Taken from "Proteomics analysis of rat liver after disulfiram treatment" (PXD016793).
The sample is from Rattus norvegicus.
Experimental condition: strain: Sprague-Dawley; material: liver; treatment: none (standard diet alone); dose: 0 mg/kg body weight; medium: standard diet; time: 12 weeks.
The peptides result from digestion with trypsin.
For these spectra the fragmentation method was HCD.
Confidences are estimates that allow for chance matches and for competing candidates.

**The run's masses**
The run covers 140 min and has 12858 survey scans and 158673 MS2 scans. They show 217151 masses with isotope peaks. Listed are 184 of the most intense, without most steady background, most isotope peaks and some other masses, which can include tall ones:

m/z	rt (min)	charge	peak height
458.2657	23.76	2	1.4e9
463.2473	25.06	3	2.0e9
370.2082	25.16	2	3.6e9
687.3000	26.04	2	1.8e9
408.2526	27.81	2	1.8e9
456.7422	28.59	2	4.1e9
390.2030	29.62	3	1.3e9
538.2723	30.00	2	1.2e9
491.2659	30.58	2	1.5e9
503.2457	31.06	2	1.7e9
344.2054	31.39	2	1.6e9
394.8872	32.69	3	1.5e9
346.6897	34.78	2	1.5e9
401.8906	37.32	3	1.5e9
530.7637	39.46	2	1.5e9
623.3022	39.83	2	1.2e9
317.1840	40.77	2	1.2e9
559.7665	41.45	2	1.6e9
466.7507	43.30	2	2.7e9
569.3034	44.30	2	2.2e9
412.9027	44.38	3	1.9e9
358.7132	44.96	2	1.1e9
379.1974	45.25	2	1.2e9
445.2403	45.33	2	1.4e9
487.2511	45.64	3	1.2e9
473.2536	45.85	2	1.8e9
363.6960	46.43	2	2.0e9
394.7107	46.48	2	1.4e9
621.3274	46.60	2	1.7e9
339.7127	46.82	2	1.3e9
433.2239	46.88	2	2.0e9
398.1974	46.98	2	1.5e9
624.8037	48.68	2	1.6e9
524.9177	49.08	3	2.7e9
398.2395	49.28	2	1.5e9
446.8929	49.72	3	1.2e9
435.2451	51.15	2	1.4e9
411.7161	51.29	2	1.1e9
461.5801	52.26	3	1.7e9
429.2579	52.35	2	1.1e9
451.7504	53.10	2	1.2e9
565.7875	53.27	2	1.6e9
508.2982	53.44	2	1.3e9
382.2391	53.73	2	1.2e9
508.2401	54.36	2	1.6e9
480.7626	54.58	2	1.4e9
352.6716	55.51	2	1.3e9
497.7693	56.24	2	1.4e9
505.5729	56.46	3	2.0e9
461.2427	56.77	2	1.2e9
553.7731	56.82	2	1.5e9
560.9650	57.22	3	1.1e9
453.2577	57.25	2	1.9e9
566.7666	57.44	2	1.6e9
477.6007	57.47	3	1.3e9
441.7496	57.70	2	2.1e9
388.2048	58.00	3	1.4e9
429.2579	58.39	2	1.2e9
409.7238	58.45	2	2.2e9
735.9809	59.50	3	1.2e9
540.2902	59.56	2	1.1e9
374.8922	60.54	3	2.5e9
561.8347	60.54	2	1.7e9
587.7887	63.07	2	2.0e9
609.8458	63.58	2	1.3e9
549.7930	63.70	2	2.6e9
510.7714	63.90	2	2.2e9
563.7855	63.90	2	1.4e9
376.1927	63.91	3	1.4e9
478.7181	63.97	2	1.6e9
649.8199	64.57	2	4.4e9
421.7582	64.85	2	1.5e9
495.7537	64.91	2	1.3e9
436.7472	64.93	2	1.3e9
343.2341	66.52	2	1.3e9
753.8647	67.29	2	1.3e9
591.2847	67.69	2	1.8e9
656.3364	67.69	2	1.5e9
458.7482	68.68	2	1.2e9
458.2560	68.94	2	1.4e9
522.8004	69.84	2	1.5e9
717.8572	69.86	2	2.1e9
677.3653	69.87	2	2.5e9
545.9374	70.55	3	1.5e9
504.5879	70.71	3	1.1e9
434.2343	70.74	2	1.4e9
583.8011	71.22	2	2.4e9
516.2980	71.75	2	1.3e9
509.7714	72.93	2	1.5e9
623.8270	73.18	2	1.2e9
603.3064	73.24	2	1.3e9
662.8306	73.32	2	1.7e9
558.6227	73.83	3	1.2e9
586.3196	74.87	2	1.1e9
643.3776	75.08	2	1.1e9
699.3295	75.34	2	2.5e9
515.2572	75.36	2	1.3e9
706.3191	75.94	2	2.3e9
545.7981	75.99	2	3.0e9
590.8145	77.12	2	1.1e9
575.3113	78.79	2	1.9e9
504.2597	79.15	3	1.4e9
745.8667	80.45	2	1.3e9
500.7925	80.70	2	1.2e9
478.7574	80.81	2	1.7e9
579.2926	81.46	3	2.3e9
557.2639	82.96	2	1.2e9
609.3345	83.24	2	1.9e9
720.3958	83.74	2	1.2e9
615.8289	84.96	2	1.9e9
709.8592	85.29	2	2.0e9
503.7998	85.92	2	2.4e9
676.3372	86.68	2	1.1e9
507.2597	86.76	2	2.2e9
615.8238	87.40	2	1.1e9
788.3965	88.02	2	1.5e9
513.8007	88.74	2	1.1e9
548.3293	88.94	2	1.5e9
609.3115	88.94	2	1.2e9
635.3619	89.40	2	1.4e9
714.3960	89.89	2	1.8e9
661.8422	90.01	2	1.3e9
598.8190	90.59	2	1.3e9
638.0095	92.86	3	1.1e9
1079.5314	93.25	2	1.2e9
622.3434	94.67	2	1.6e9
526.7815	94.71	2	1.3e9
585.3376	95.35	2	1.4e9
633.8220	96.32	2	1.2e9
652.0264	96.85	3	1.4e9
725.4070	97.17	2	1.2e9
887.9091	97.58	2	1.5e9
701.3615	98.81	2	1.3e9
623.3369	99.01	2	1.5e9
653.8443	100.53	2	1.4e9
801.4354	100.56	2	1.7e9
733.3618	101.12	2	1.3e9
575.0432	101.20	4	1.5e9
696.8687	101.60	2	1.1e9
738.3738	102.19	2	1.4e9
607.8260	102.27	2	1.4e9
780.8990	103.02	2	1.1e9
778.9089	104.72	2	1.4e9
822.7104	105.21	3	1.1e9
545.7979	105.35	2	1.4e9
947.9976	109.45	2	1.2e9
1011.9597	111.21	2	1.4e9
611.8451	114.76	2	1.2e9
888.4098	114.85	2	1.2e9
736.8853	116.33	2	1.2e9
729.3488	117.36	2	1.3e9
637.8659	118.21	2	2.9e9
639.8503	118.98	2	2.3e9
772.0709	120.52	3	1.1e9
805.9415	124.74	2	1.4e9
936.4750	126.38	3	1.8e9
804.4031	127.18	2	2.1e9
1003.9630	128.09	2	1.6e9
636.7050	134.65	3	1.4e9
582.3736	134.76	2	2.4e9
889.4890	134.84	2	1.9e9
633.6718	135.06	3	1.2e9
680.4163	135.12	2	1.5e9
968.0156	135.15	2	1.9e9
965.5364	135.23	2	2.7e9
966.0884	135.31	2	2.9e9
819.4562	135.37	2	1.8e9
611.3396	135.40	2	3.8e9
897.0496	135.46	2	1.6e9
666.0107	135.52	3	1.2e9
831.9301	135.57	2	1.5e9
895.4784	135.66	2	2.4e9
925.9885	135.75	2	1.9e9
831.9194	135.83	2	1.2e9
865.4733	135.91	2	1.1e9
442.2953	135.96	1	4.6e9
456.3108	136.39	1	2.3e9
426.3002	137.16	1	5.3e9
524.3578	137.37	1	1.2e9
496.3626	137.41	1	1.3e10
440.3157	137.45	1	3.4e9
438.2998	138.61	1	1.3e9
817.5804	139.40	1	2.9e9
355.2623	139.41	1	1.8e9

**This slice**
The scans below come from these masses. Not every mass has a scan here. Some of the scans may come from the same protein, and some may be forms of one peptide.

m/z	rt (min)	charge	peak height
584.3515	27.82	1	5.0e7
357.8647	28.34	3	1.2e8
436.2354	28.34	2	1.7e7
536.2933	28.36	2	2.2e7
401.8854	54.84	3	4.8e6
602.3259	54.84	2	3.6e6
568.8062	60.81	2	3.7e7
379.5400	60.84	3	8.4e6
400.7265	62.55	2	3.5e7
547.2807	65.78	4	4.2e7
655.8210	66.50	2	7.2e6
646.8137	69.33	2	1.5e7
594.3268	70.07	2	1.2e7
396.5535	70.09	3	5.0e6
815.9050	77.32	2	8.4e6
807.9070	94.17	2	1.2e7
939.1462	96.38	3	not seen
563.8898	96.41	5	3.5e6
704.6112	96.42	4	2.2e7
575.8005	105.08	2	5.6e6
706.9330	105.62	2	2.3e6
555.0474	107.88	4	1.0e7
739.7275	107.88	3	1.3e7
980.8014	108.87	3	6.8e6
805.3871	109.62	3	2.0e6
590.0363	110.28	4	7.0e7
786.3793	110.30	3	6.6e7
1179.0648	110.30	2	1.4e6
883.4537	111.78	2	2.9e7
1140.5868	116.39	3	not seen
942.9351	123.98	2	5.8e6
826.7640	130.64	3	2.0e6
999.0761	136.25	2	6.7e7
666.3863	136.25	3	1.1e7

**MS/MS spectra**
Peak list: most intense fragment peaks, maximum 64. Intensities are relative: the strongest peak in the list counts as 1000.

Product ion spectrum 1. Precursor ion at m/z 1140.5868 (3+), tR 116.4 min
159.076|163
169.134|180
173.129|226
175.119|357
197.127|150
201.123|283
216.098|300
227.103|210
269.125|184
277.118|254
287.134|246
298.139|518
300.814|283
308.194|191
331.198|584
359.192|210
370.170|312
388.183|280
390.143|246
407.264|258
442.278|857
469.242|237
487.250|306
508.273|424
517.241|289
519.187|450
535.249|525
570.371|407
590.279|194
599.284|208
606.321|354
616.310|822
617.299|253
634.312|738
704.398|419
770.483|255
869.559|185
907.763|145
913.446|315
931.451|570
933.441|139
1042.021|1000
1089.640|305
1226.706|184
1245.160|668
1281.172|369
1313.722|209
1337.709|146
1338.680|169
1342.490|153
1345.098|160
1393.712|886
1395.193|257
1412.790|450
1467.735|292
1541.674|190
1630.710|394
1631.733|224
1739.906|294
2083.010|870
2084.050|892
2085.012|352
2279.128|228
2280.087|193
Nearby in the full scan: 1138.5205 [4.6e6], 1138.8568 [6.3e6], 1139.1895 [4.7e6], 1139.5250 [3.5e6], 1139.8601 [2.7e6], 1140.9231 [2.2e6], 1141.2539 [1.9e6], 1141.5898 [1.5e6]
Candidates, best first:
1. VTGTQFPEAPLPVPC[Carbamidomethyl]SPNDVSHGYVTVKPGIR | almost certain, 99%
Ion assignments: 159.076 internal-TG, 169.134 internal-PV-CO, 173.129 a_2, 175.119 y_1, 197.127 internal-PV, 201.123 b_2, 227.103 internal-PE, 269.125 internal-GTQ-H2O, 287.134 internal-GTQ, 298.139 internal-PEA, 308.194 internal-PLP, 331.198 a_4, 359.192 b_4, 388.183 internal-TGTQ, 407.264 internal-PLPV, 442.278 y_4, 469.242 b_5-H2O, 487.250 b_5, 508.273 internal-PEAPL, 570.371 y_5, 606.321 a_6, 616.310 b_6-H2O, 617.299 b_6-NH3, 634.312 b_6, 770.483 y_7, 869.559 y_8, 913.446 b_9-H2O, 931.451 b_9, 1042.021 y_19++, 1089.640 y_10, 1226.706 y_11, 1245.160 y_23++, 1313.722 y_12, 1337.709 b_13, 1393.712 y_26++, 1412.790 y_13, 2083.010 y_19, 2279.128 y_21

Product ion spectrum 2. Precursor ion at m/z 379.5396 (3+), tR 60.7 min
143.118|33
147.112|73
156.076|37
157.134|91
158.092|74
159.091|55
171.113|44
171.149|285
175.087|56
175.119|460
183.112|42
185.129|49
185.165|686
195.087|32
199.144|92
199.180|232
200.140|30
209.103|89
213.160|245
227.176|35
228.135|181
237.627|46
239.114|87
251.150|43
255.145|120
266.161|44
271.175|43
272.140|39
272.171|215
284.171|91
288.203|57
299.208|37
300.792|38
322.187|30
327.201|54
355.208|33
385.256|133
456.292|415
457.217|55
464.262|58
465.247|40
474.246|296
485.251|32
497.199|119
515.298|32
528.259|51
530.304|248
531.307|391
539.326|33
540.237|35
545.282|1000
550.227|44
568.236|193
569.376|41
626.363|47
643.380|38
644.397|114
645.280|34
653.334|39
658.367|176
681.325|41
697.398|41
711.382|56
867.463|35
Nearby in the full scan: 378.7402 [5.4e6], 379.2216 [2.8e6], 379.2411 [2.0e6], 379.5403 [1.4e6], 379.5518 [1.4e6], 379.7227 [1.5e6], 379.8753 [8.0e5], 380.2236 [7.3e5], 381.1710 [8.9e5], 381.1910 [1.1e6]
Candidates, best first:
1. HTEEALALPR | almost certain, 99%
Ion assignments: 158.092 y_1-NH3, 175.119 y_1, 239.114 b_2, 255.145 y_2-NH3, 272.171 y_2, 385.256 y_3, 456.292 y_4, 497.199 b_4, 550.227 b_5-H2O, 568.236 b_5, 569.376 y_5, 681.325 b_6

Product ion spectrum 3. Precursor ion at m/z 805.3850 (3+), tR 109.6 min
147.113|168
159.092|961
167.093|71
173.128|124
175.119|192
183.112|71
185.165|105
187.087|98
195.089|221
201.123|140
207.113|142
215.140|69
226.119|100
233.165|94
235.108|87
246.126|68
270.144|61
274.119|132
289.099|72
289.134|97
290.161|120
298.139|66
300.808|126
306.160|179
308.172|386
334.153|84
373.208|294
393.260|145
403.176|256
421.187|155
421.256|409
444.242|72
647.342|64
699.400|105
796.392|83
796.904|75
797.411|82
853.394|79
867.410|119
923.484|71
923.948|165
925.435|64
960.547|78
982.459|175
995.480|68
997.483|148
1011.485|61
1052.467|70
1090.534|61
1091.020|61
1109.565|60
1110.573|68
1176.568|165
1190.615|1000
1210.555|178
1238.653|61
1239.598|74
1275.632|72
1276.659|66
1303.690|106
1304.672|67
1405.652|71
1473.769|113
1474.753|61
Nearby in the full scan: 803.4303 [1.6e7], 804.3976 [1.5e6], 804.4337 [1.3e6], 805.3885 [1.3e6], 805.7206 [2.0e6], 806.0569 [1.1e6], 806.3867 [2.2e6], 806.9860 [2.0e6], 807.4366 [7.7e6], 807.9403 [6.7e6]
Candidates, best first:
1. FSWFIDDVEVH[Carbamidomethyl]TAQTHAPEK | less likely, 20%
2. FSWFIDDVEVHTAQTH[Carbamidomethyl]APEK | less likely, 20%
3. other | about even, 60%
Ion assignments, assuming the first: 147.113 y_1, 159.092 W immonium, 207.113 a_2, 235.108 b_2, 298.139 internal-APE, 373.208 y_3, 403.176 b_3-H2O, 421.187 b_3, 444.242 y_4, 867.410 y_15++, 923.948 y_16++, 997.483 y_17++, 1090.534 y_18++, 1176.568 y_10, 1275.632 y_11

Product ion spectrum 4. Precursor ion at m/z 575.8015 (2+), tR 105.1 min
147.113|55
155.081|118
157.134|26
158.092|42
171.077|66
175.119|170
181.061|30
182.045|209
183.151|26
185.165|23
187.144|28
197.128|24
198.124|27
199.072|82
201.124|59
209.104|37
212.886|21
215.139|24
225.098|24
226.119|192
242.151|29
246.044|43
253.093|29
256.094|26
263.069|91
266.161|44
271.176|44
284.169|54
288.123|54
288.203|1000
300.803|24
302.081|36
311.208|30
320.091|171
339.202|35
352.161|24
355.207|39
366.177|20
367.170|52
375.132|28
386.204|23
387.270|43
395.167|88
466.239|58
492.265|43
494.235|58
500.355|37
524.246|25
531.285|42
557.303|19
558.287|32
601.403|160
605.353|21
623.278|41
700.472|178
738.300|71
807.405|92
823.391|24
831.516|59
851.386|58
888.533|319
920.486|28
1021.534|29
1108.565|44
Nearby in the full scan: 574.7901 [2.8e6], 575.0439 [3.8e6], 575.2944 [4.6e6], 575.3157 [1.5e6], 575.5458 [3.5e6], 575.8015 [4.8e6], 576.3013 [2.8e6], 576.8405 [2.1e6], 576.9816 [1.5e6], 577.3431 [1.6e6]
Candidates, best first:
1. DM[Oxidation]GMVTILVR | highly likely, 95%
Ion assignments: 158.092 y_1-NH3, 175.119 y_1, 199.072 b_2-CH4SO, 256.094 b_3-CH4SO, 263.069 b_2, 302.081 b_3-H2O, 320.091 b_3, 387.270 y_3, 500.355 y_4, 601.403 y_5, 700.472 y_6, 831.516 y_7, 888.533 y_8

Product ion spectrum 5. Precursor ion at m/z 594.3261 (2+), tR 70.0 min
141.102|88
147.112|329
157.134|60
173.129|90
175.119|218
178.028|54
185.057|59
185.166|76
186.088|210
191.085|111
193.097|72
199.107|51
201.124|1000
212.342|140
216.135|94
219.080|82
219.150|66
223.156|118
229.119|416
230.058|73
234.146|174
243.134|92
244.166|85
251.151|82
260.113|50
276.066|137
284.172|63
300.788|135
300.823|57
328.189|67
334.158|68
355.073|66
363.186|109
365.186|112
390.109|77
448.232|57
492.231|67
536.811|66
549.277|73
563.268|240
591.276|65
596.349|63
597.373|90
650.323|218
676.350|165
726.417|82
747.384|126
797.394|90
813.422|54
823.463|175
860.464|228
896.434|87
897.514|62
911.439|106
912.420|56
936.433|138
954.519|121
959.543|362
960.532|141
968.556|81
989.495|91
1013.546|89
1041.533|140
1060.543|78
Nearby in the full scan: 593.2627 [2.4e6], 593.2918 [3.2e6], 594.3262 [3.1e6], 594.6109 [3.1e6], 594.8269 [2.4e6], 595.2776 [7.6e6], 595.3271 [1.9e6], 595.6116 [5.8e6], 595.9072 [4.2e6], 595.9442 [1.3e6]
Candidates, best first:
1. DIVLRPEMSK | almost certain, 99%
Ion assignments: 147.112 y_1, 191.085 internal-MS-CO, 201.124 a_2, 216.135 y_2-H2O, 219.080 internal-MS, 229.119 b_2, 234.146 y_2, 328.189 b_3, 365.186 y_3, 536.811 y_9++, 591.276 y_5, 597.373 b_5, 747.384 y_6, 823.463 b_7, 860.464 y_7, 954.519 b_8, 959.543 y_8, 1013.546 a_9, 1041.533 b_9
Probable co-eluting peptide: TGLEQGNDAGYLAESEK/3 at m/z 594.61, with 363.186 y_3, 492.231 y_4, 563.268 y_5, 676.350 y_6, 896.434 y_8

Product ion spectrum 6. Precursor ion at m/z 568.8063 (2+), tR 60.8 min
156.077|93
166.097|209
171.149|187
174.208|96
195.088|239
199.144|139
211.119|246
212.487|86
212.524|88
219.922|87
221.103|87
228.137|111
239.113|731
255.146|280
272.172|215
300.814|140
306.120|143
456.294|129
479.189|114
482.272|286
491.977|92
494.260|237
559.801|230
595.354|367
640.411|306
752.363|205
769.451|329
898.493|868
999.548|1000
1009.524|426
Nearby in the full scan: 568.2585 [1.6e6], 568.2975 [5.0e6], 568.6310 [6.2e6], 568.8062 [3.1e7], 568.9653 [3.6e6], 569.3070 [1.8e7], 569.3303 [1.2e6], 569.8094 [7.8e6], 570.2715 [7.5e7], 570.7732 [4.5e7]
Same neutral mass as scan 2, at another charge and at about the same time. Recurring here: that scan's b_2, y_2 and y_4.
Candidates, best first:
1. HTEEALALPR | almost certain, 99%
Ion assignments: 211.119 a_2, 221.103 b_2-H2O, 239.113 b_2, 255.146 y_2-NH3, 272.172 y_2, 456.294 y_4, 479.189 b_4-H2O, 559.801 p-H2O++, 640.411 y_6, 752.363 b_7, 769.451 y_7, 898.493 y_8, 999.548 y_9

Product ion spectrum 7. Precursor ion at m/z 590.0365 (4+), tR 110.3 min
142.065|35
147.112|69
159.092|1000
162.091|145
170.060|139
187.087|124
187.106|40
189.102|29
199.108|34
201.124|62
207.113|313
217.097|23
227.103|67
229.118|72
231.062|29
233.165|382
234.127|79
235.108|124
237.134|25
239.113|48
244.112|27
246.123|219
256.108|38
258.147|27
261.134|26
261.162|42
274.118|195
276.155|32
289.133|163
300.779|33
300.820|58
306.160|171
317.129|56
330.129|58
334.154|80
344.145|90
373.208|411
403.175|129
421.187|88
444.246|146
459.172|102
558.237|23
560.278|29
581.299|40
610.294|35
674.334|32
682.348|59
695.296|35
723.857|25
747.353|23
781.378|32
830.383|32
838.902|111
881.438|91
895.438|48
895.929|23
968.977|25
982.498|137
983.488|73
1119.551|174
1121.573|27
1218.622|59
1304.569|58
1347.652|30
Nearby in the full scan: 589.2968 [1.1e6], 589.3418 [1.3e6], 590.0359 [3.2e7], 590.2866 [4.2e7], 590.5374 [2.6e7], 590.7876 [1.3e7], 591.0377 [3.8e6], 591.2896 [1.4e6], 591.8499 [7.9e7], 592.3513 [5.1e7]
Candidates, best first:
1. FSWFIDDVEVHTAQTHAPEK | almost certain, 99%
Ion assignments: 147.112 y_1, 159.092 W immonium, 187.106 y_3++, 199.108 internal-PE-CO, 201.124 internal-ID-CO, 207.113 a_2, 217.097 b_2-H2O, 227.103 internal-PE, 229.118 internal-ID, 231.062 internal-DD, 235.108 b_2, 237.134 internal-VH, 239.113 internal-HT, 246.123 internal-SW-CO, 256.108 internal-SW-H2O, 258.147 y_2-H2O, 274.118 internal-SW, 276.155 y_2, 306.160 internal-WF-CO, 330.129 internal-DDV, 334.154 internal-WF, 344.145 internal-IDD, 373.208 y_3, 403.175 b_3-H2O, 421.187 b_3, 444.246 y_4, 459.172 internal-DDVE, 560.278 y_10++, 581.299 y_5, 674.334 y_12++, 682.348 y_6, 723.857 y_13++, 781.378 y_14++, 830.383 y_15-NH3++, 838.902 y_15++, 881.438 y_8, 895.438 y_16++, 968.977 y_17++, 982.498 y_9, 1119.551 y_10, 1218.622 y_11, 1347.652 y_12

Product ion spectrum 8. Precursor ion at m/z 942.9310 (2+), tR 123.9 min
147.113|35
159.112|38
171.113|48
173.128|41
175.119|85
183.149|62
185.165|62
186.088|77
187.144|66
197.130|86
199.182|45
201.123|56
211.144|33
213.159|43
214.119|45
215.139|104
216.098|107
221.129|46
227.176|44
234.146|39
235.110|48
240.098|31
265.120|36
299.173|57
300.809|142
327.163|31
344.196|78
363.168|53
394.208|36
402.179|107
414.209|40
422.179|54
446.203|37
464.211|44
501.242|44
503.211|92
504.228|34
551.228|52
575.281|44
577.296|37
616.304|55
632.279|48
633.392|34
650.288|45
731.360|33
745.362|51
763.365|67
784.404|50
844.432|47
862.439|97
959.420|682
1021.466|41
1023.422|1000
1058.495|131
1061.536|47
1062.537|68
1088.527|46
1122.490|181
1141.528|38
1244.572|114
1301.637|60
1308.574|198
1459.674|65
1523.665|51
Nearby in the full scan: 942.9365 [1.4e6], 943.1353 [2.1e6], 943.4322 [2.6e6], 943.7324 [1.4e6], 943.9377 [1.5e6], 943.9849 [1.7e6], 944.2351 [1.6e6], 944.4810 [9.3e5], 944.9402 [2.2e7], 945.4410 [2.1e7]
Candidates, best first:
1. ITFSQWVPLM[Oxidation]DESC[Carbamidomethyl]R | almost certain, 99%
Ion assignments: 175.119 y_1, 183.149 internal-PL-CO, 187.144 a_2, 197.130 b_2-H2O, 211.144 internal-PL, 215.139 b_2, 216.098 internal-SQ, 344.196 b_3-H2O, 363.168 internal-FSQ, 402.179 internal-SQW, 422.179 y_3, 464.211 internal-TFSQ, 501.242 internal-SQWV, 503.211 y_8-H2O++, 551.228 y_4, 577.296 b_5, 745.362 b_6-H2O, 763.365 b_6, 844.432 b_7-H2O, 862.439 b_7, 959.420 y_8-CH4SO, 1023.422 y_8, 1058.495 y_9-CH4SO, 1122.490 y_9, 1244.572 y_10-CH4SO, 1308.574 y_10, 1523.665 y_12

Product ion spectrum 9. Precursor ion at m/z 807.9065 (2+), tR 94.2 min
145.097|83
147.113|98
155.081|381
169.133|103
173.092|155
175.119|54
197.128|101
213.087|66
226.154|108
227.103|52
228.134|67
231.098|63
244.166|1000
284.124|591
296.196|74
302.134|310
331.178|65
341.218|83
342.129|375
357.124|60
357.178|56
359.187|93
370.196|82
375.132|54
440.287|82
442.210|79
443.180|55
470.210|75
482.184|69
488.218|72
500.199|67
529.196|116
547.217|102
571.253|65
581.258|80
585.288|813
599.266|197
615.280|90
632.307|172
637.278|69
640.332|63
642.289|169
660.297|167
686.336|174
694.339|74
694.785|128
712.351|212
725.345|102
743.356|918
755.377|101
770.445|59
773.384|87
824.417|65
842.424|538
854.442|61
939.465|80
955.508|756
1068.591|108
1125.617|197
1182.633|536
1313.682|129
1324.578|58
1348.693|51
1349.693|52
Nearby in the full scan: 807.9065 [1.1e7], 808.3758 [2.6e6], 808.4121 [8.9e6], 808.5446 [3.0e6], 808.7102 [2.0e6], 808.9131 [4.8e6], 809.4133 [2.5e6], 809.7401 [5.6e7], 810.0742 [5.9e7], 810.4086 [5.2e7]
Candidates, best first:
1. ATEMGGILVGTPEDPK | almost certain, 99%
Ion assignments: 145.097 a_2, 147.113 y_1, 155.081 b_2-H2O, 173.092 b_2, 213.087 internal-DP, 226.154 y_2-H2O, 227.103 internal-PE, 228.134 internal-GGI, 231.098 internal-TE, 244.166 y_2, 284.124 b_3-H2O, 302.134 b_3, 341.218 internal-GGIL, 342.129 internal-PED, 375.132 internal-EMGG, 443.180 internal-TPED, 547.217 b_6, 585.288 y_5, 632.307 a_7, 642.289 b_7-H2O, 660.297 b_7, 686.336 y_6, 725.345 y_7-H2O, 743.356 y_7, 755.377 b_8-H2O, 773.384 b_8, 824.417 y_8-H2O, 842.424 y_8, 854.442 b_9-H2O, 955.508 y_9, 1068.591 y_10, 1125.617 y_11, 1182.633 y_12, 1313.682 y_13

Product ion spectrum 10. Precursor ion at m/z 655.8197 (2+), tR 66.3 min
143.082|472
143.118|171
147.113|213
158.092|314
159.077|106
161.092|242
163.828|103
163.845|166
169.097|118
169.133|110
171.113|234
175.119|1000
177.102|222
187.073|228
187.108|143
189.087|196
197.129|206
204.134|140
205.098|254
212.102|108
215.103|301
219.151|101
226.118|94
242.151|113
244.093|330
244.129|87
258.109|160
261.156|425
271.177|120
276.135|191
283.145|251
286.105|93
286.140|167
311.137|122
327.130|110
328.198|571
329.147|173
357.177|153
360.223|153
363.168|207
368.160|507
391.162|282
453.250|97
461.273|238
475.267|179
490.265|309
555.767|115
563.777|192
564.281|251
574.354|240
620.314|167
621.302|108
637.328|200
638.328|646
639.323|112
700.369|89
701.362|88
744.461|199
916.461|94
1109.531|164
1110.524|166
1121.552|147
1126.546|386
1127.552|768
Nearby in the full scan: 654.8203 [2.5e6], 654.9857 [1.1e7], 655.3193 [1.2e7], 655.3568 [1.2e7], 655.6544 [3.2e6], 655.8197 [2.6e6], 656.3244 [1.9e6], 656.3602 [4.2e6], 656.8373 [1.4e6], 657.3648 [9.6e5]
Candidates, best first:
1. TSDDM[Oxidation]GLLTVNK isolated at M+1 | almost certain, 99%
Ion assignments: 147.113 y_1, 161.092 a_2, 189.087 b_2, 244.129 y_2-NH3, 261.156 y_2, 286.105 b_3-H2O, 360.223 y_3, 461.273 y_4, 574.354 y_5, 744.461 y_7, 1121.552 y_10

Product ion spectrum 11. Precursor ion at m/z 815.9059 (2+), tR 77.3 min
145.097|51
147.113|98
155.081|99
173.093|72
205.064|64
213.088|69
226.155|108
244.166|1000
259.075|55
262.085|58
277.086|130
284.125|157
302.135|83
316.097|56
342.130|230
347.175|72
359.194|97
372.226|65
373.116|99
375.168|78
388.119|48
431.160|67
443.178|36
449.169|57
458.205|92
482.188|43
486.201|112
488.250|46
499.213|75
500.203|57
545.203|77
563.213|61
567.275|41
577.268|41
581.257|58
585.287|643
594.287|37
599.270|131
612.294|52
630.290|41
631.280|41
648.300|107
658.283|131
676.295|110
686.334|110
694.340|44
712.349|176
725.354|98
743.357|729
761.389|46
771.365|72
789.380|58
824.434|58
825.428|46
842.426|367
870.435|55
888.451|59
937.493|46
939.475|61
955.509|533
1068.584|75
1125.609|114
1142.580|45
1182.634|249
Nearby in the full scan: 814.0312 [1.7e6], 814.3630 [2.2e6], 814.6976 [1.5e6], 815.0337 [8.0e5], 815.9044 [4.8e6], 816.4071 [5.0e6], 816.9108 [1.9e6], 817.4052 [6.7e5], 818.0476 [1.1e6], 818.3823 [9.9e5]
Against scan 9, this peptide measures about 16.00 Da heavier. Shared peaks include that scan's y_5, y_6, y_7, y_8, y_9, y_10, y_11 and y_12. Moved by the same mass: that scan's b_6 to 563.213, b_7 to 676.295, b_8 to 789.380.
Candidates, best first:
1. ATEM[Oxidation]GGILVGTPEDPK | almost certain, 99%
Ion assignments: 145.097 a_2, 147.113 y_1, 155.081 b_2-H2O, 173.093 b_2, 205.064 internal-M[Oxidation]G, 213.088 internal-DP, 226.155 y_2-H2O, 244.166 y_2, 259.075 internal-EM[Oxidation]-H2O, 262.085 internal-M[Oxidation]GG, 277.086 internal-EM[Oxidation], 284.125 b_3-H2O, 302.135 b_3, 342.130 internal-PED, 359.194 y_3, 375.168 internal-M[Oxidation]GGI, 431.160 b_4-H2O, 443.178 internal-TPED, 449.169 b_4, 499.213 b_6-CH4SO, 545.203 b_6-H2O, 563.213 b_6, 567.275 y_5-H2O, 585.287 y_5, 612.294 b_7-CH4SO, 648.300 a_7, 658.283 b_7-H2O, 676.295 b_7, 686.334 y_6, 743.357 y_7, 761.389 a_8, 771.365 b_8-H2O, 789.380 b_8, 842.426 y_8, 870.435 b_9-H2O, 888.451 b_9, 937.493 y_9-H2O, 955.509 y_9, 1068.584 y_10, 1125.609 y_11, 1182.634 y_12

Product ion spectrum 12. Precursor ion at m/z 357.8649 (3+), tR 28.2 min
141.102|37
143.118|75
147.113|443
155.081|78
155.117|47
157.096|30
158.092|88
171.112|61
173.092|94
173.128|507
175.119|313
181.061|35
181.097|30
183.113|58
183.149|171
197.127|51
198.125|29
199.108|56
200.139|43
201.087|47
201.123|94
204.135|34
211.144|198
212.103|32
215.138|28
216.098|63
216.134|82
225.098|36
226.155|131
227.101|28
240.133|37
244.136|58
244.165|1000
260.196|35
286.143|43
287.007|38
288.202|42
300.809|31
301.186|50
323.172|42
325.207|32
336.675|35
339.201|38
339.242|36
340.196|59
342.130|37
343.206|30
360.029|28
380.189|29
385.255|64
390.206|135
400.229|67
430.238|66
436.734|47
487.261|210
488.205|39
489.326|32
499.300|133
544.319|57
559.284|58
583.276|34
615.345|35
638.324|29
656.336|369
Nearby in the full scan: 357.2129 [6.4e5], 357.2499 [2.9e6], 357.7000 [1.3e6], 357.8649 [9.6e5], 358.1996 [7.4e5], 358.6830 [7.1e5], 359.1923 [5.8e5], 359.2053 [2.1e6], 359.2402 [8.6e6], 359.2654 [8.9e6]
Candidates, best first:
1. SISKPEGTPR | almost certain, 98%
Ion assignments: 158.092 y_1-NH3, 173.128 a_2, 175.119 y_1, 183.113 b_2-H2O, 201.123 b_2, 430.238 y_4, 559.284 y_5, 638.324 y_6-H2O, 656.336 y_6

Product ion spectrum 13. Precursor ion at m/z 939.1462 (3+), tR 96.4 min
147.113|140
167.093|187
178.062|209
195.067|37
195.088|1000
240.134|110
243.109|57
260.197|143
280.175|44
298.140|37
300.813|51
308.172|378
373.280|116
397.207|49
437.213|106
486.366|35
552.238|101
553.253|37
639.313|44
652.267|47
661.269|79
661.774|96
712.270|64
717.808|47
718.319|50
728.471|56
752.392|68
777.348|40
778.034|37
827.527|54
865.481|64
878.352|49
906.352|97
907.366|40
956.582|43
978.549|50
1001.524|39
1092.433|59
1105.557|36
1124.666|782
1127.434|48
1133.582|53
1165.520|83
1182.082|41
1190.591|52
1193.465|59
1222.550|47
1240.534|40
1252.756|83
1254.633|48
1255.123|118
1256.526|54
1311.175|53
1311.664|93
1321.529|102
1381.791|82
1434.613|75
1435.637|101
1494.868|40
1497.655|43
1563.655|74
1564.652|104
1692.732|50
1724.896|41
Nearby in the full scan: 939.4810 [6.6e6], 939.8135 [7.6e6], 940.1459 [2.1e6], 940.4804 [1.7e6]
Candidates, best first:
1. GHIEDC[Carbamidomethyl]GHWTQIEKPAEVNQILIK | almost certain, 99%
Ion assignments: 147.113 y_1, 167.093 a_2, 195.088 b_2, 243.109 internal-NQ, 260.197 y_2, 280.175 a_3, 298.140 internal-PAE, 308.172 b_3, 373.280 y_3, 397.207 internal-PAEV, 437.213 b_4, 486.366 y_4, 552.238 b_5, 553.253 internal-HWTQ, 652.267 b_11-H2O++, 661.269 b_11++, 661.774 b_11++ 13C, 712.270 b_6, 717.808 b_12++, 728.471 y_6, 827.527 y_7, 878.352 a_8, 906.352 b_8, 956.582 y_8, 1092.433 b_9, 1124.666 y_10, 1165.520 b_20++, 1193.465 b_10, 1252.756 y_11, 1254.633 y_21++, 1311.175 y_22++, 1321.529 b_11, 1381.791 y_12, 1434.613 b_12, 1494.868 y_13, 1563.655 b_13, 1564.652 b_13 13C

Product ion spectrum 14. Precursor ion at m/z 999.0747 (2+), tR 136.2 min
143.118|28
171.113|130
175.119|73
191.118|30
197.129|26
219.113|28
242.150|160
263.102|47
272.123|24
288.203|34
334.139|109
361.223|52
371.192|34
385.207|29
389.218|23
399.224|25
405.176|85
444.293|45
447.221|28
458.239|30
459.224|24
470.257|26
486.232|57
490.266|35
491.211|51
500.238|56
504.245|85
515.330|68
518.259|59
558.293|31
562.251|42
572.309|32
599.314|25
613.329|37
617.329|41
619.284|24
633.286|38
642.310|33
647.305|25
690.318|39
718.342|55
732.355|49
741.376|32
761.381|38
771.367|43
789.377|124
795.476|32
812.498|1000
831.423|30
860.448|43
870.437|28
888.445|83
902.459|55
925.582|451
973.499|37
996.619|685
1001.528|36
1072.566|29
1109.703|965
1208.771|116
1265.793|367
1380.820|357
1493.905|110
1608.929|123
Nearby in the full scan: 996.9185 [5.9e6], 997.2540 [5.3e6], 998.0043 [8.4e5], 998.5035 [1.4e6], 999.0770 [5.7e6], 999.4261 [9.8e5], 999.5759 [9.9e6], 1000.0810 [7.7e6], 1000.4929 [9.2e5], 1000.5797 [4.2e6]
Candidates, best first:
1. VAAFDLDGVLALPSIAGVLR | almost certain, 99%
Ion assignments: 143.118 a_2, 171.113 b_2, 175.119 y_1, 191.118 internal-AF-CO, 219.113 internal-AF, 242.150 b_3, 263.102 internal-FD, 272.123 internal-DGV, 288.203 y_2, 334.139 internal-AFD, 361.223 a_4, 385.207 internal-LDGV, 389.218 b_4, 405.176 internal-AAFD, 444.293 y_4, 447.221 internal-AFDL, 486.232 b_5-H2O, 491.211 internal-FDLD, 504.245 b_5, 515.330 y_5, 599.314 b_6-H2O, 617.329 b_6, 732.355 b_7, 761.381 a_8, 771.367 b_8-H2O, 789.377 b_8, 795.476 y_8-NH3, 812.498 y_8, 860.448 a_9, 870.437 b_9-H2O, 888.445 b_9, 925.582 y_9, 996.619 y_10, 1001.528 b_10, 1072.566 b_11, 1109.703 y_11, 1208.771 y_12, 1265.793 y_13, 1380.820 y_14, 1493.905 y_15, 1608.929 y_16

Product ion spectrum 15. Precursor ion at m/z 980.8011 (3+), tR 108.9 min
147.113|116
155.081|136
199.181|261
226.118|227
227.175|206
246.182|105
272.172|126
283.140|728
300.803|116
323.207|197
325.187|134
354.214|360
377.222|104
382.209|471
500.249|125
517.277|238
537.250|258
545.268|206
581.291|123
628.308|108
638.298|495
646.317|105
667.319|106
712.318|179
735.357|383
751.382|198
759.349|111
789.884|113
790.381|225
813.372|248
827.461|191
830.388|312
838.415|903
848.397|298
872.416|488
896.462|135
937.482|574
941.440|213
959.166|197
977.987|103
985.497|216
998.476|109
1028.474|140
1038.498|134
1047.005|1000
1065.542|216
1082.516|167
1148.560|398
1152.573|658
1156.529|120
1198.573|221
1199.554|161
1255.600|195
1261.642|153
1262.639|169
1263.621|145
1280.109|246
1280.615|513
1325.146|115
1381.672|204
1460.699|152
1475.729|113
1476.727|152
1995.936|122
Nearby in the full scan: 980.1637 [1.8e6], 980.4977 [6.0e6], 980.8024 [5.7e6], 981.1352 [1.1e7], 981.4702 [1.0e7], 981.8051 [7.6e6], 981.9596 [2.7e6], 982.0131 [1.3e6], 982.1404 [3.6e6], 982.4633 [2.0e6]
Candidates, best first:
1. GPQVYTMAPPKEEMTQSQVSITC[Carbamidomethyl]MVK | almost certain, 99%
Ion assignments: 147.113 y_1, 155.081 b_2, 226.118 internal-PQ, 246.182 y_2, 283.140 b_3, 323.207 internal-PPK, 325.187 internal-PQV, 354.214 a_4, 377.222 y_3, 382.209 b_4, 517.277 a_5, 537.250 y_4, 545.268 b_5, 581.291 internal-PPKEE, 628.308 b_6-H2O, 638.298 y_5, 646.317 b_6, 751.382 y_6, 759.349 b_7-H2O, 830.388 b_8-H2O, 838.415 y_7, 848.397 b_8, 937.482 y_8, 941.440 y_16-NH3++, 998.476 y_17++, 1038.498 y_18-NH3++, 1047.005 y_18++, 1065.542 y_9, 1082.516 y_19++, 1152.573 y_10, 1198.573 y_21++, 1262.639 y_11-H2O, 1263.621 y_11-NH3, 1280.109 y_22++, 1280.615 y_11, 1381.672 y_12, 1995.936 y_17
Probable co-eluting peptide: ILEEGM[Oxidation]AARPEHIDVIYLHGYGWPR/3 at m/z 980.16, with 227.175 b_2, 272.172 y_2, 735.357 y_6, 872.416 y_7, 985.497 y_8, 1148.560 y_9, 1261.642 y_10

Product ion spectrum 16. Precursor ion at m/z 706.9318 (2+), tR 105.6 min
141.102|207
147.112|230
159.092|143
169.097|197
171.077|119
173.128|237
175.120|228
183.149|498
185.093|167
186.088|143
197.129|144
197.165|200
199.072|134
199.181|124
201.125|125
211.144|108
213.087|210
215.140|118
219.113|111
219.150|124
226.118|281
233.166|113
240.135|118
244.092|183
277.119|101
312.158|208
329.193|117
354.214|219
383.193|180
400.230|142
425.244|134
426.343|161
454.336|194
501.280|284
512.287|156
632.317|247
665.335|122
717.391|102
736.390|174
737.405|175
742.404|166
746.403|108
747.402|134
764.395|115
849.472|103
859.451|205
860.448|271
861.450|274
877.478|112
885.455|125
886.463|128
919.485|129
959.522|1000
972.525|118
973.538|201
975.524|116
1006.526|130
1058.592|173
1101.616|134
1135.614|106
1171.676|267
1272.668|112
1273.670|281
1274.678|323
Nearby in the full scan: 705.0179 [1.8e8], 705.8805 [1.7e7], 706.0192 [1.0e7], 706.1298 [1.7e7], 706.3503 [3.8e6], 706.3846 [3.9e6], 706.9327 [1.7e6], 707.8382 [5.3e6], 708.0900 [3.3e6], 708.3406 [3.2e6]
Candidates, best first:
1. KILVPALMVTAEK | highly likely, 90%
Ion assignments: 147.112 y_1, 426.343 a_4, 454.336 b_4, 959.522 y_9, 1058.592 y_10, 1171.676 y_11

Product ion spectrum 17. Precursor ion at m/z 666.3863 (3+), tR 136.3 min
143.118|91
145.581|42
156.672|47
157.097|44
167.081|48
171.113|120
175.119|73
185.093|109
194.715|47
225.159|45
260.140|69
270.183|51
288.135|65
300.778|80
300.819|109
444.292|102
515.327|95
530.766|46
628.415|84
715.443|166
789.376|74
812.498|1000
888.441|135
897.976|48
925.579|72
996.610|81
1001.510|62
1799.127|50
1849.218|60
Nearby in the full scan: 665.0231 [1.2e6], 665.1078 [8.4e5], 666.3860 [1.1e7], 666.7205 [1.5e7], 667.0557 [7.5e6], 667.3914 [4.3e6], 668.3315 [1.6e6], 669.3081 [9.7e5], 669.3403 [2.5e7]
Same neutral mass as scan 14, at another charge and at about the same time. Recurring here: scan 14's b_8, b_9, y_1, y_4, y_5, y_8, y_9 and y_10.
Candidates, best first:
1. VAAFDLDGVLALPSIAGVLR | almost certain, 99%
Ion assignments: 143.118 a_2, 157.097 internal-GV, 167.081 internal-PS-H2O, 171.113 b_2, 175.119 y_1, 185.093 internal-PS, 444.292 y_4, 515.327 y_5, 628.415 y_6, 715.443 y_7, 789.376 b_8, 812.498 y_8, 888.441 b_9, 925.579 y_9, 996.610 y_10

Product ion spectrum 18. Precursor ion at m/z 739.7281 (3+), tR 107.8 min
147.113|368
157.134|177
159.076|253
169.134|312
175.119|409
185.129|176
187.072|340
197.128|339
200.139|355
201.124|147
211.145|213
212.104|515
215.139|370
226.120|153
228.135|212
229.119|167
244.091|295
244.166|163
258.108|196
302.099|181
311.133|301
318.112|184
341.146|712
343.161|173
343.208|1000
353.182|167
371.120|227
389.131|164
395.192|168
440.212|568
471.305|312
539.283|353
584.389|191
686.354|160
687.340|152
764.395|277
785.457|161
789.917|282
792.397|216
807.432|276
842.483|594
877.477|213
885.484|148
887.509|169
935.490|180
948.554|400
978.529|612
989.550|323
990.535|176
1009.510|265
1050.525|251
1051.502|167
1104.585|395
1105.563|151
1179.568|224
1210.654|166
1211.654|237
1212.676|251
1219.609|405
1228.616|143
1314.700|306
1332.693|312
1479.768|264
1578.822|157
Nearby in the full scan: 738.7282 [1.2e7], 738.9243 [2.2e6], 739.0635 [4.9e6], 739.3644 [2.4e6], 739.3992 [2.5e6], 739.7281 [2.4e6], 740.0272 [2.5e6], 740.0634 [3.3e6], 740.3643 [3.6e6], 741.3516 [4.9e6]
Candidates, best first:
1. AKPNEVVFLDDFGSNLKPAR | almost certain, 99%
Ion assignments: 175.119 y_1, 200.139 b_2, 341.146 internal-PNE, 343.161 internal-NEV, 343.208 y_3, 440.212 internal-PNEV, 471.305 y_4, 539.283 internal-PNEVV, 584.389 y_5, 686.354 internal-PNEVVF, 785.457 y_7, 789.917 y_14++, 842.483 y_8, 885.484 b_8, 989.550 y_9, 1009.510 y_18++, 1104.585 y_10, 1219.609 y_11, 1228.616 b_11, 1314.700 y_12-H2O, 1332.693 y_12, 1479.768 y_13, 1578.822 y_14
Probable co-eluting peptide: LHDINAQM[Oxidation]VEDQGFLDSLR/3 at m/z 739.69, with 792.397 b_7, 807.432 y_7, 935.490 y_8, 1050.525 y_9, 1179.568 y_10

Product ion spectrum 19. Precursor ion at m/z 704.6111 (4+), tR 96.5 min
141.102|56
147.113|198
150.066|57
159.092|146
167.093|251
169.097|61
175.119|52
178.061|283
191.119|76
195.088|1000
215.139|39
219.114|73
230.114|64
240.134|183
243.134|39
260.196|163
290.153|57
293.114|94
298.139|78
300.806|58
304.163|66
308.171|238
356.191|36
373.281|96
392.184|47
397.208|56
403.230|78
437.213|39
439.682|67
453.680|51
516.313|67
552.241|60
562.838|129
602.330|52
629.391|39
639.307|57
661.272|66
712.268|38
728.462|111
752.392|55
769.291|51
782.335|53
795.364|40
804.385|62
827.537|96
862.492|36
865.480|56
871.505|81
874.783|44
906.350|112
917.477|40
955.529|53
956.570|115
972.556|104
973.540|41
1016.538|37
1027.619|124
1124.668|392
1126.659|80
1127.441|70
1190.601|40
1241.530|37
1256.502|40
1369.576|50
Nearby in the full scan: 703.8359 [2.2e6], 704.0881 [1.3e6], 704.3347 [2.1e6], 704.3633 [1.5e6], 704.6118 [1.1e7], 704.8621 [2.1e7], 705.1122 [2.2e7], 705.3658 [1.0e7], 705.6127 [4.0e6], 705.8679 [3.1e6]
The same neutral mass as scan 13, at another charge and at about the same time. Recurring here: scan 13's b_11++, y_1, y_2, y_3, y_6, y_7, y_8 and y_10.
Candidates, best first:
1. GHIEDC[Carbamidomethyl]GHWTQIEKPAEVNQILIK | almost certain, 99%
Ion assignments: 141.102 internal-PA-CO, 147.113 y_1, 159.092 W immonium, 167.093 a_2, 169.097 internal-PA, 195.088 b_2, 215.139 internal-IE-CO, 219.114 b_4++, 230.114 internal-TQ, 243.134 internal-IE, 260.196 y_2, 298.139 internal-PAE, 308.171 b_3, 356.191 internal-NQI, 373.281 y_3, 397.208 internal-PAEV, 437.213 b_4, 453.680 b_8++, 552.241 b_5, 562.838 y_10++, 639.307 internal-PAEVNQ, 661.272 b_11++, 712.268 b_6, 728.462 y_6, 769.291 b_7, 782.335 b_13++, 827.537 y_7, 862.492 y_15++, 906.350 b_8, 955.529 y_16++, 956.570 y_8, 1027.619 y_9, 1124.668 y_10

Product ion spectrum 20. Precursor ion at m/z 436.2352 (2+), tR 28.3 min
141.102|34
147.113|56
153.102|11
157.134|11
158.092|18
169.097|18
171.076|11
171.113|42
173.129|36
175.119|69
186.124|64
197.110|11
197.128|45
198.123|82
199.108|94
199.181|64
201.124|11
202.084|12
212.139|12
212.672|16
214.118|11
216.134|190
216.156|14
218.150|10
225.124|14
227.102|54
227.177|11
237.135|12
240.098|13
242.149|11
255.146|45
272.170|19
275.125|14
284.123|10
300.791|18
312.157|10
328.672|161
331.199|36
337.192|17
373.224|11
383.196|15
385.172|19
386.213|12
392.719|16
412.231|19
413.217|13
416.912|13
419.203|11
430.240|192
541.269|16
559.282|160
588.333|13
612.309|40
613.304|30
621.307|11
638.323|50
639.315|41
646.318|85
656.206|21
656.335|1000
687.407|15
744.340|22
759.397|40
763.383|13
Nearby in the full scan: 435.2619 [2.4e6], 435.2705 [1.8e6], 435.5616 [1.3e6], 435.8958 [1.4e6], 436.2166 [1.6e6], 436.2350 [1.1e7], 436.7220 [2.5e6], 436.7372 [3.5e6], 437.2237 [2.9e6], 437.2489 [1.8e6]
Relative to scan 12, this peptide measures about 200.12 Da lighter. The two peak together, so the shorter may have broken off the longer in the ion source. The peaks in common include that scan's y_1, y_4, y_5 and y_6.
Candidates, best first:
1. SKPEGTPR | almost certain, 99%
Ion assignments: 158.092 y_1-NH3, 175.119 y_1, 198.123 b_2-H2O, 199.108 b_2-NH3, 216.134 b_2, 227.102 internal-PE, 255.146 y_2-NH3, 272.170 y_2, 284.123 internal-PEG, 328.672 y_6++, 385.172 internal-PEGT, 392.719 y_7++, 412.231 y_4-H2O, 413.217 y_4-NH3, 430.240 y_4, 541.269 y_5-H2O, 559.282 y_5, 638.323 y_6-H2O, 639.315 y_6-NH3, 656.335 y_6

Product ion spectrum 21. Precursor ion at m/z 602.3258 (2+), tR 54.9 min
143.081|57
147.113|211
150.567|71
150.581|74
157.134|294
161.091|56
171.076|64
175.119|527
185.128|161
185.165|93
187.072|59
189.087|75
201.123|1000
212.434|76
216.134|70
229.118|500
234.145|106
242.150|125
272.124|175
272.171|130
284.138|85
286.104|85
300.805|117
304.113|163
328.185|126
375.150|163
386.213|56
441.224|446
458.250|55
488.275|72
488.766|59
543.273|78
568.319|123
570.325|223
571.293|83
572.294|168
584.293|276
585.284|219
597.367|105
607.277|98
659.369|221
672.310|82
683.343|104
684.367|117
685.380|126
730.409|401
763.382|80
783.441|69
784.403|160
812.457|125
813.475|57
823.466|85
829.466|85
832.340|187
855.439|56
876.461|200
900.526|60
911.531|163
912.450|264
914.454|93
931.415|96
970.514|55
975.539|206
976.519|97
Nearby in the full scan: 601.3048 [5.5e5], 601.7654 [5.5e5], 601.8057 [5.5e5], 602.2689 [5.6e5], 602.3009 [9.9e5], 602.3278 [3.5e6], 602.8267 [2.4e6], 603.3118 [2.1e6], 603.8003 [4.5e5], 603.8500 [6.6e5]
Compared with scan 5, this peptide measures about 16.00 Da heavier. The peaks in common include that scan's b_2, b_3, b_5, b_7, y_1 and y_2. Shifted by that mass: scan 5's b_8 to 970.514, y_5 to 607.277, y_6 to 763.382, y_7 to 876.461, y_8 to 975.539.
Candidates, best first:
1. DIVLRPEM[Oxidation]SK | almost certain, 99%
Ion assignments: 147.113 y_1, 201.123 a_2, 216.134 y_2-H2O, 229.118 b_2, 234.145 y_2, 328.185 b_3, 488.275 y_8++, 543.273 y_5-CH4SO, 570.325 p-CH4SO++, 597.367 b_5, 607.277 y_5, 763.382 y_6, 823.466 b_7, 876.461 y_7, 911.531 y_8-CH4SO, 970.514 b_8, 975.539 y_8

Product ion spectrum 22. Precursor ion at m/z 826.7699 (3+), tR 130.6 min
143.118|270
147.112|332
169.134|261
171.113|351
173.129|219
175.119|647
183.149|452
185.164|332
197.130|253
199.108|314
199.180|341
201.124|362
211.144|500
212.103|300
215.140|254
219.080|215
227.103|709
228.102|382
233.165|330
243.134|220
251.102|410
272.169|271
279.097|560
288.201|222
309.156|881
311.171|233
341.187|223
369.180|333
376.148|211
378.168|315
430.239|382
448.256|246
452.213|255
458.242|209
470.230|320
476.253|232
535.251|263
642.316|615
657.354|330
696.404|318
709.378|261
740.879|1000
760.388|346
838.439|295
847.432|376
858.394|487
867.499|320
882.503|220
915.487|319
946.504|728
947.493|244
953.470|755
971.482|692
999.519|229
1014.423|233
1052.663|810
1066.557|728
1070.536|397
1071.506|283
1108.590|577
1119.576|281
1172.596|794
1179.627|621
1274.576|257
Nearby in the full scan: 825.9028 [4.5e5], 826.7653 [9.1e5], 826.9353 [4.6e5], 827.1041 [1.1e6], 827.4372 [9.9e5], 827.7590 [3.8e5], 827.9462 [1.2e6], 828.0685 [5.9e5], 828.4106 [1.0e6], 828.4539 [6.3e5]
Candidates, best first:
1. AVASLNTPLMPPNPEVSPM[Oxidation]EVIR | highly likely, 90%
Ion assignments: 143.118 a_2, 171.113 b_2, 175.119 y_1, 288.201 y_2, 309.156 internal-PPN, 311.171 b_4-H2O, 535.251 internal-PPNPE, 657.354 b_7, 696.404 y_6-CH4SO, 740.879 y_13++, 760.388 y_6, 847.432 y_7, 867.499 b_9, 882.503 y_8-CH4SO, 946.504 y_8, 953.470 y_17-NH3++, 1066.557 y_19-H2O++, 1172.596 y_10

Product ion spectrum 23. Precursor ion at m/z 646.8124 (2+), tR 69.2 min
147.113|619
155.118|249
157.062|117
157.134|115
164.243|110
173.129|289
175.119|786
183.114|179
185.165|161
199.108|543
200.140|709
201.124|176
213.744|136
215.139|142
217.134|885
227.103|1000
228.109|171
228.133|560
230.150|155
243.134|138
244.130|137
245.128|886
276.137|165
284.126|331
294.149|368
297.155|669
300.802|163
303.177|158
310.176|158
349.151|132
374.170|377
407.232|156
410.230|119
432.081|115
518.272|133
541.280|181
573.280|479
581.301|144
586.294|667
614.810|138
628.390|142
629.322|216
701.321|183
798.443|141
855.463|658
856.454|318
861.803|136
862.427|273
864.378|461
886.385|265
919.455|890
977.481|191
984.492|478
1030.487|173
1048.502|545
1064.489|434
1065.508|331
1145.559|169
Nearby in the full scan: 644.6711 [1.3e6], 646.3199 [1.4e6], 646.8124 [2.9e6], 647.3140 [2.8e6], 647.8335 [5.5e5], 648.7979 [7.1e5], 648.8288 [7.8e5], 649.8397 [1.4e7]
Candidates, best first:
1. FPEGPTEQLM[Oxidation]K | almost certain, 99%
Ion assignments: 147.113 y_1, 217.134 a_2, 230.150 y_2-CH4SO, 245.128 b_2, 276.137 y_2-H2O, 284.126 internal-PEG, 294.149 y_2, 374.170 b_3, 407.232 y_3, 518.272 y_4-NH3, 541.280 y_10-CH4SO++, 573.280 y_10++, 614.810 p-CH4SO++, 862.427 y_7, 886.385 b_8, 919.455 y_8, 984.492 y_9-CH4SO, 1030.487 y_9-H2O, 1048.502 y_9, 1145.559 y_10

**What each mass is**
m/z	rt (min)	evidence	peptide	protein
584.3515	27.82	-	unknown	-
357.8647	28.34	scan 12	SISKPEGTPR	Igg-2a
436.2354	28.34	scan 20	SKPEGTPR	Igg-2a
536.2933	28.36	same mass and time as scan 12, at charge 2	SISKPEGTPR	Igg-2a
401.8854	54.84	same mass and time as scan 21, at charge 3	DIVLRPEM[Oxidation]SK	Ephx2
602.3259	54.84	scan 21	DIVLRPEM[Oxidation]SK	Ephx2
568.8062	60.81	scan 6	HTEEALALPR	Ephx2
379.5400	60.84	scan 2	HTEEALALPR	Ephx2
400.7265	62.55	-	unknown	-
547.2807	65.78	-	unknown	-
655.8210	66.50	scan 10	TSDDM[Oxidation]GLLTVNK isolated at M+1	Ephx2
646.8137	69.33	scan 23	FPEGPTEQLM[Oxidation]K	Ephx2
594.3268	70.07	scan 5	DIVLRPEMSK	Ephx2
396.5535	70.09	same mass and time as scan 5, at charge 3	DIVLRPEMSK	Ephx2
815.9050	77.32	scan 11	ATEM[Oxidation]GGILVGTPEDPK	Ephx2
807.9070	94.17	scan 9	ATEMGGILVGTPEDPK	Ephx2
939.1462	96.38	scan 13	GHIEDC[Carbamidomethyl]GHWTQIEKPAEVNQILIK	Ephx2
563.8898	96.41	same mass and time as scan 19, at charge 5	GHIEDC[Carbamidomethyl]GHWTQIEKPAEVNQILIK	Ephx2
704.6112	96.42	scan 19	GHIEDC[Carbamidomethyl]GHWTQIEKPAEVNQILIK	Ephx2
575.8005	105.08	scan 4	DM[Oxidation]GMVTILVR	Ephx2
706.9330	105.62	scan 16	KILVPALMVTAEK	Ephx2
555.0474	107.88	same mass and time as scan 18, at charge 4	AKPNEVVFLDDFGSNLKPAR	Ephx2
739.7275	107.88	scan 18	AKPNEVVFLDDFGSNLKPAR	Ephx2
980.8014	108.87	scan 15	GPQVYTMAPPKEEMTQSQVSITC[Carbamidomethyl]MVK	Igg-2a
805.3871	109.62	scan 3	FSWFIDDVEVH[Carbamidomethyl]TAQTHAPEK (only a guess)	Igg-2a, if the peptide is right
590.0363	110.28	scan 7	FSWFIDDVEVHTAQTHAPEK	Igg-2a
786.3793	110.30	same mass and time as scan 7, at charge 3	FSWFIDDVEVHTAQTHAPEK	Igg-2a
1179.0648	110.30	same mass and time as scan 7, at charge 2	FSWFIDDVEVHTAQTHAPEK	Igg-2a
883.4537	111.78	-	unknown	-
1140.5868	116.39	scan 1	VTGTQFPEAPLPVPC[Carbamidomethyl]SPNDVSHGYVTVKPGIR	Ephx2
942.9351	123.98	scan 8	ITFSQWVPLM[Oxidation]DESC[Carbamidomethyl]R	Ephx2
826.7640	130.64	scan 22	AVASLNTPLMPPNPEVSPM[Oxidation]EVIR	Ephx2
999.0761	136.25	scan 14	VAAFDLDGVLALPSIAGVLR	Ephx2
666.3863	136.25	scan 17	VAAFDLDGVLALPSIAGVLR	Ephx2

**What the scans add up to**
- Scans 1, 2, 4, 5, 6, 8, 9, 10, 11, 13, 14, 16, 17, 18, 19, 21, 22 and 23: 13 peptides of Bifunctional epoxide hydrolase 2 (Ephx2, P80299). These scans cover residues 5-34, 45-55, 58-72, 175-204, 216-247, 352-374, 409-436, 482-504 and 516-539 of its 554 residues.
- Scans 7, 12, 15 and 20: 4 peptides of Ig gamma-2A chain C region (Igg-2a, P20760). These scans cover residues 150-169 and 210-245 of its 322 residues. Scan 3 may belong here too.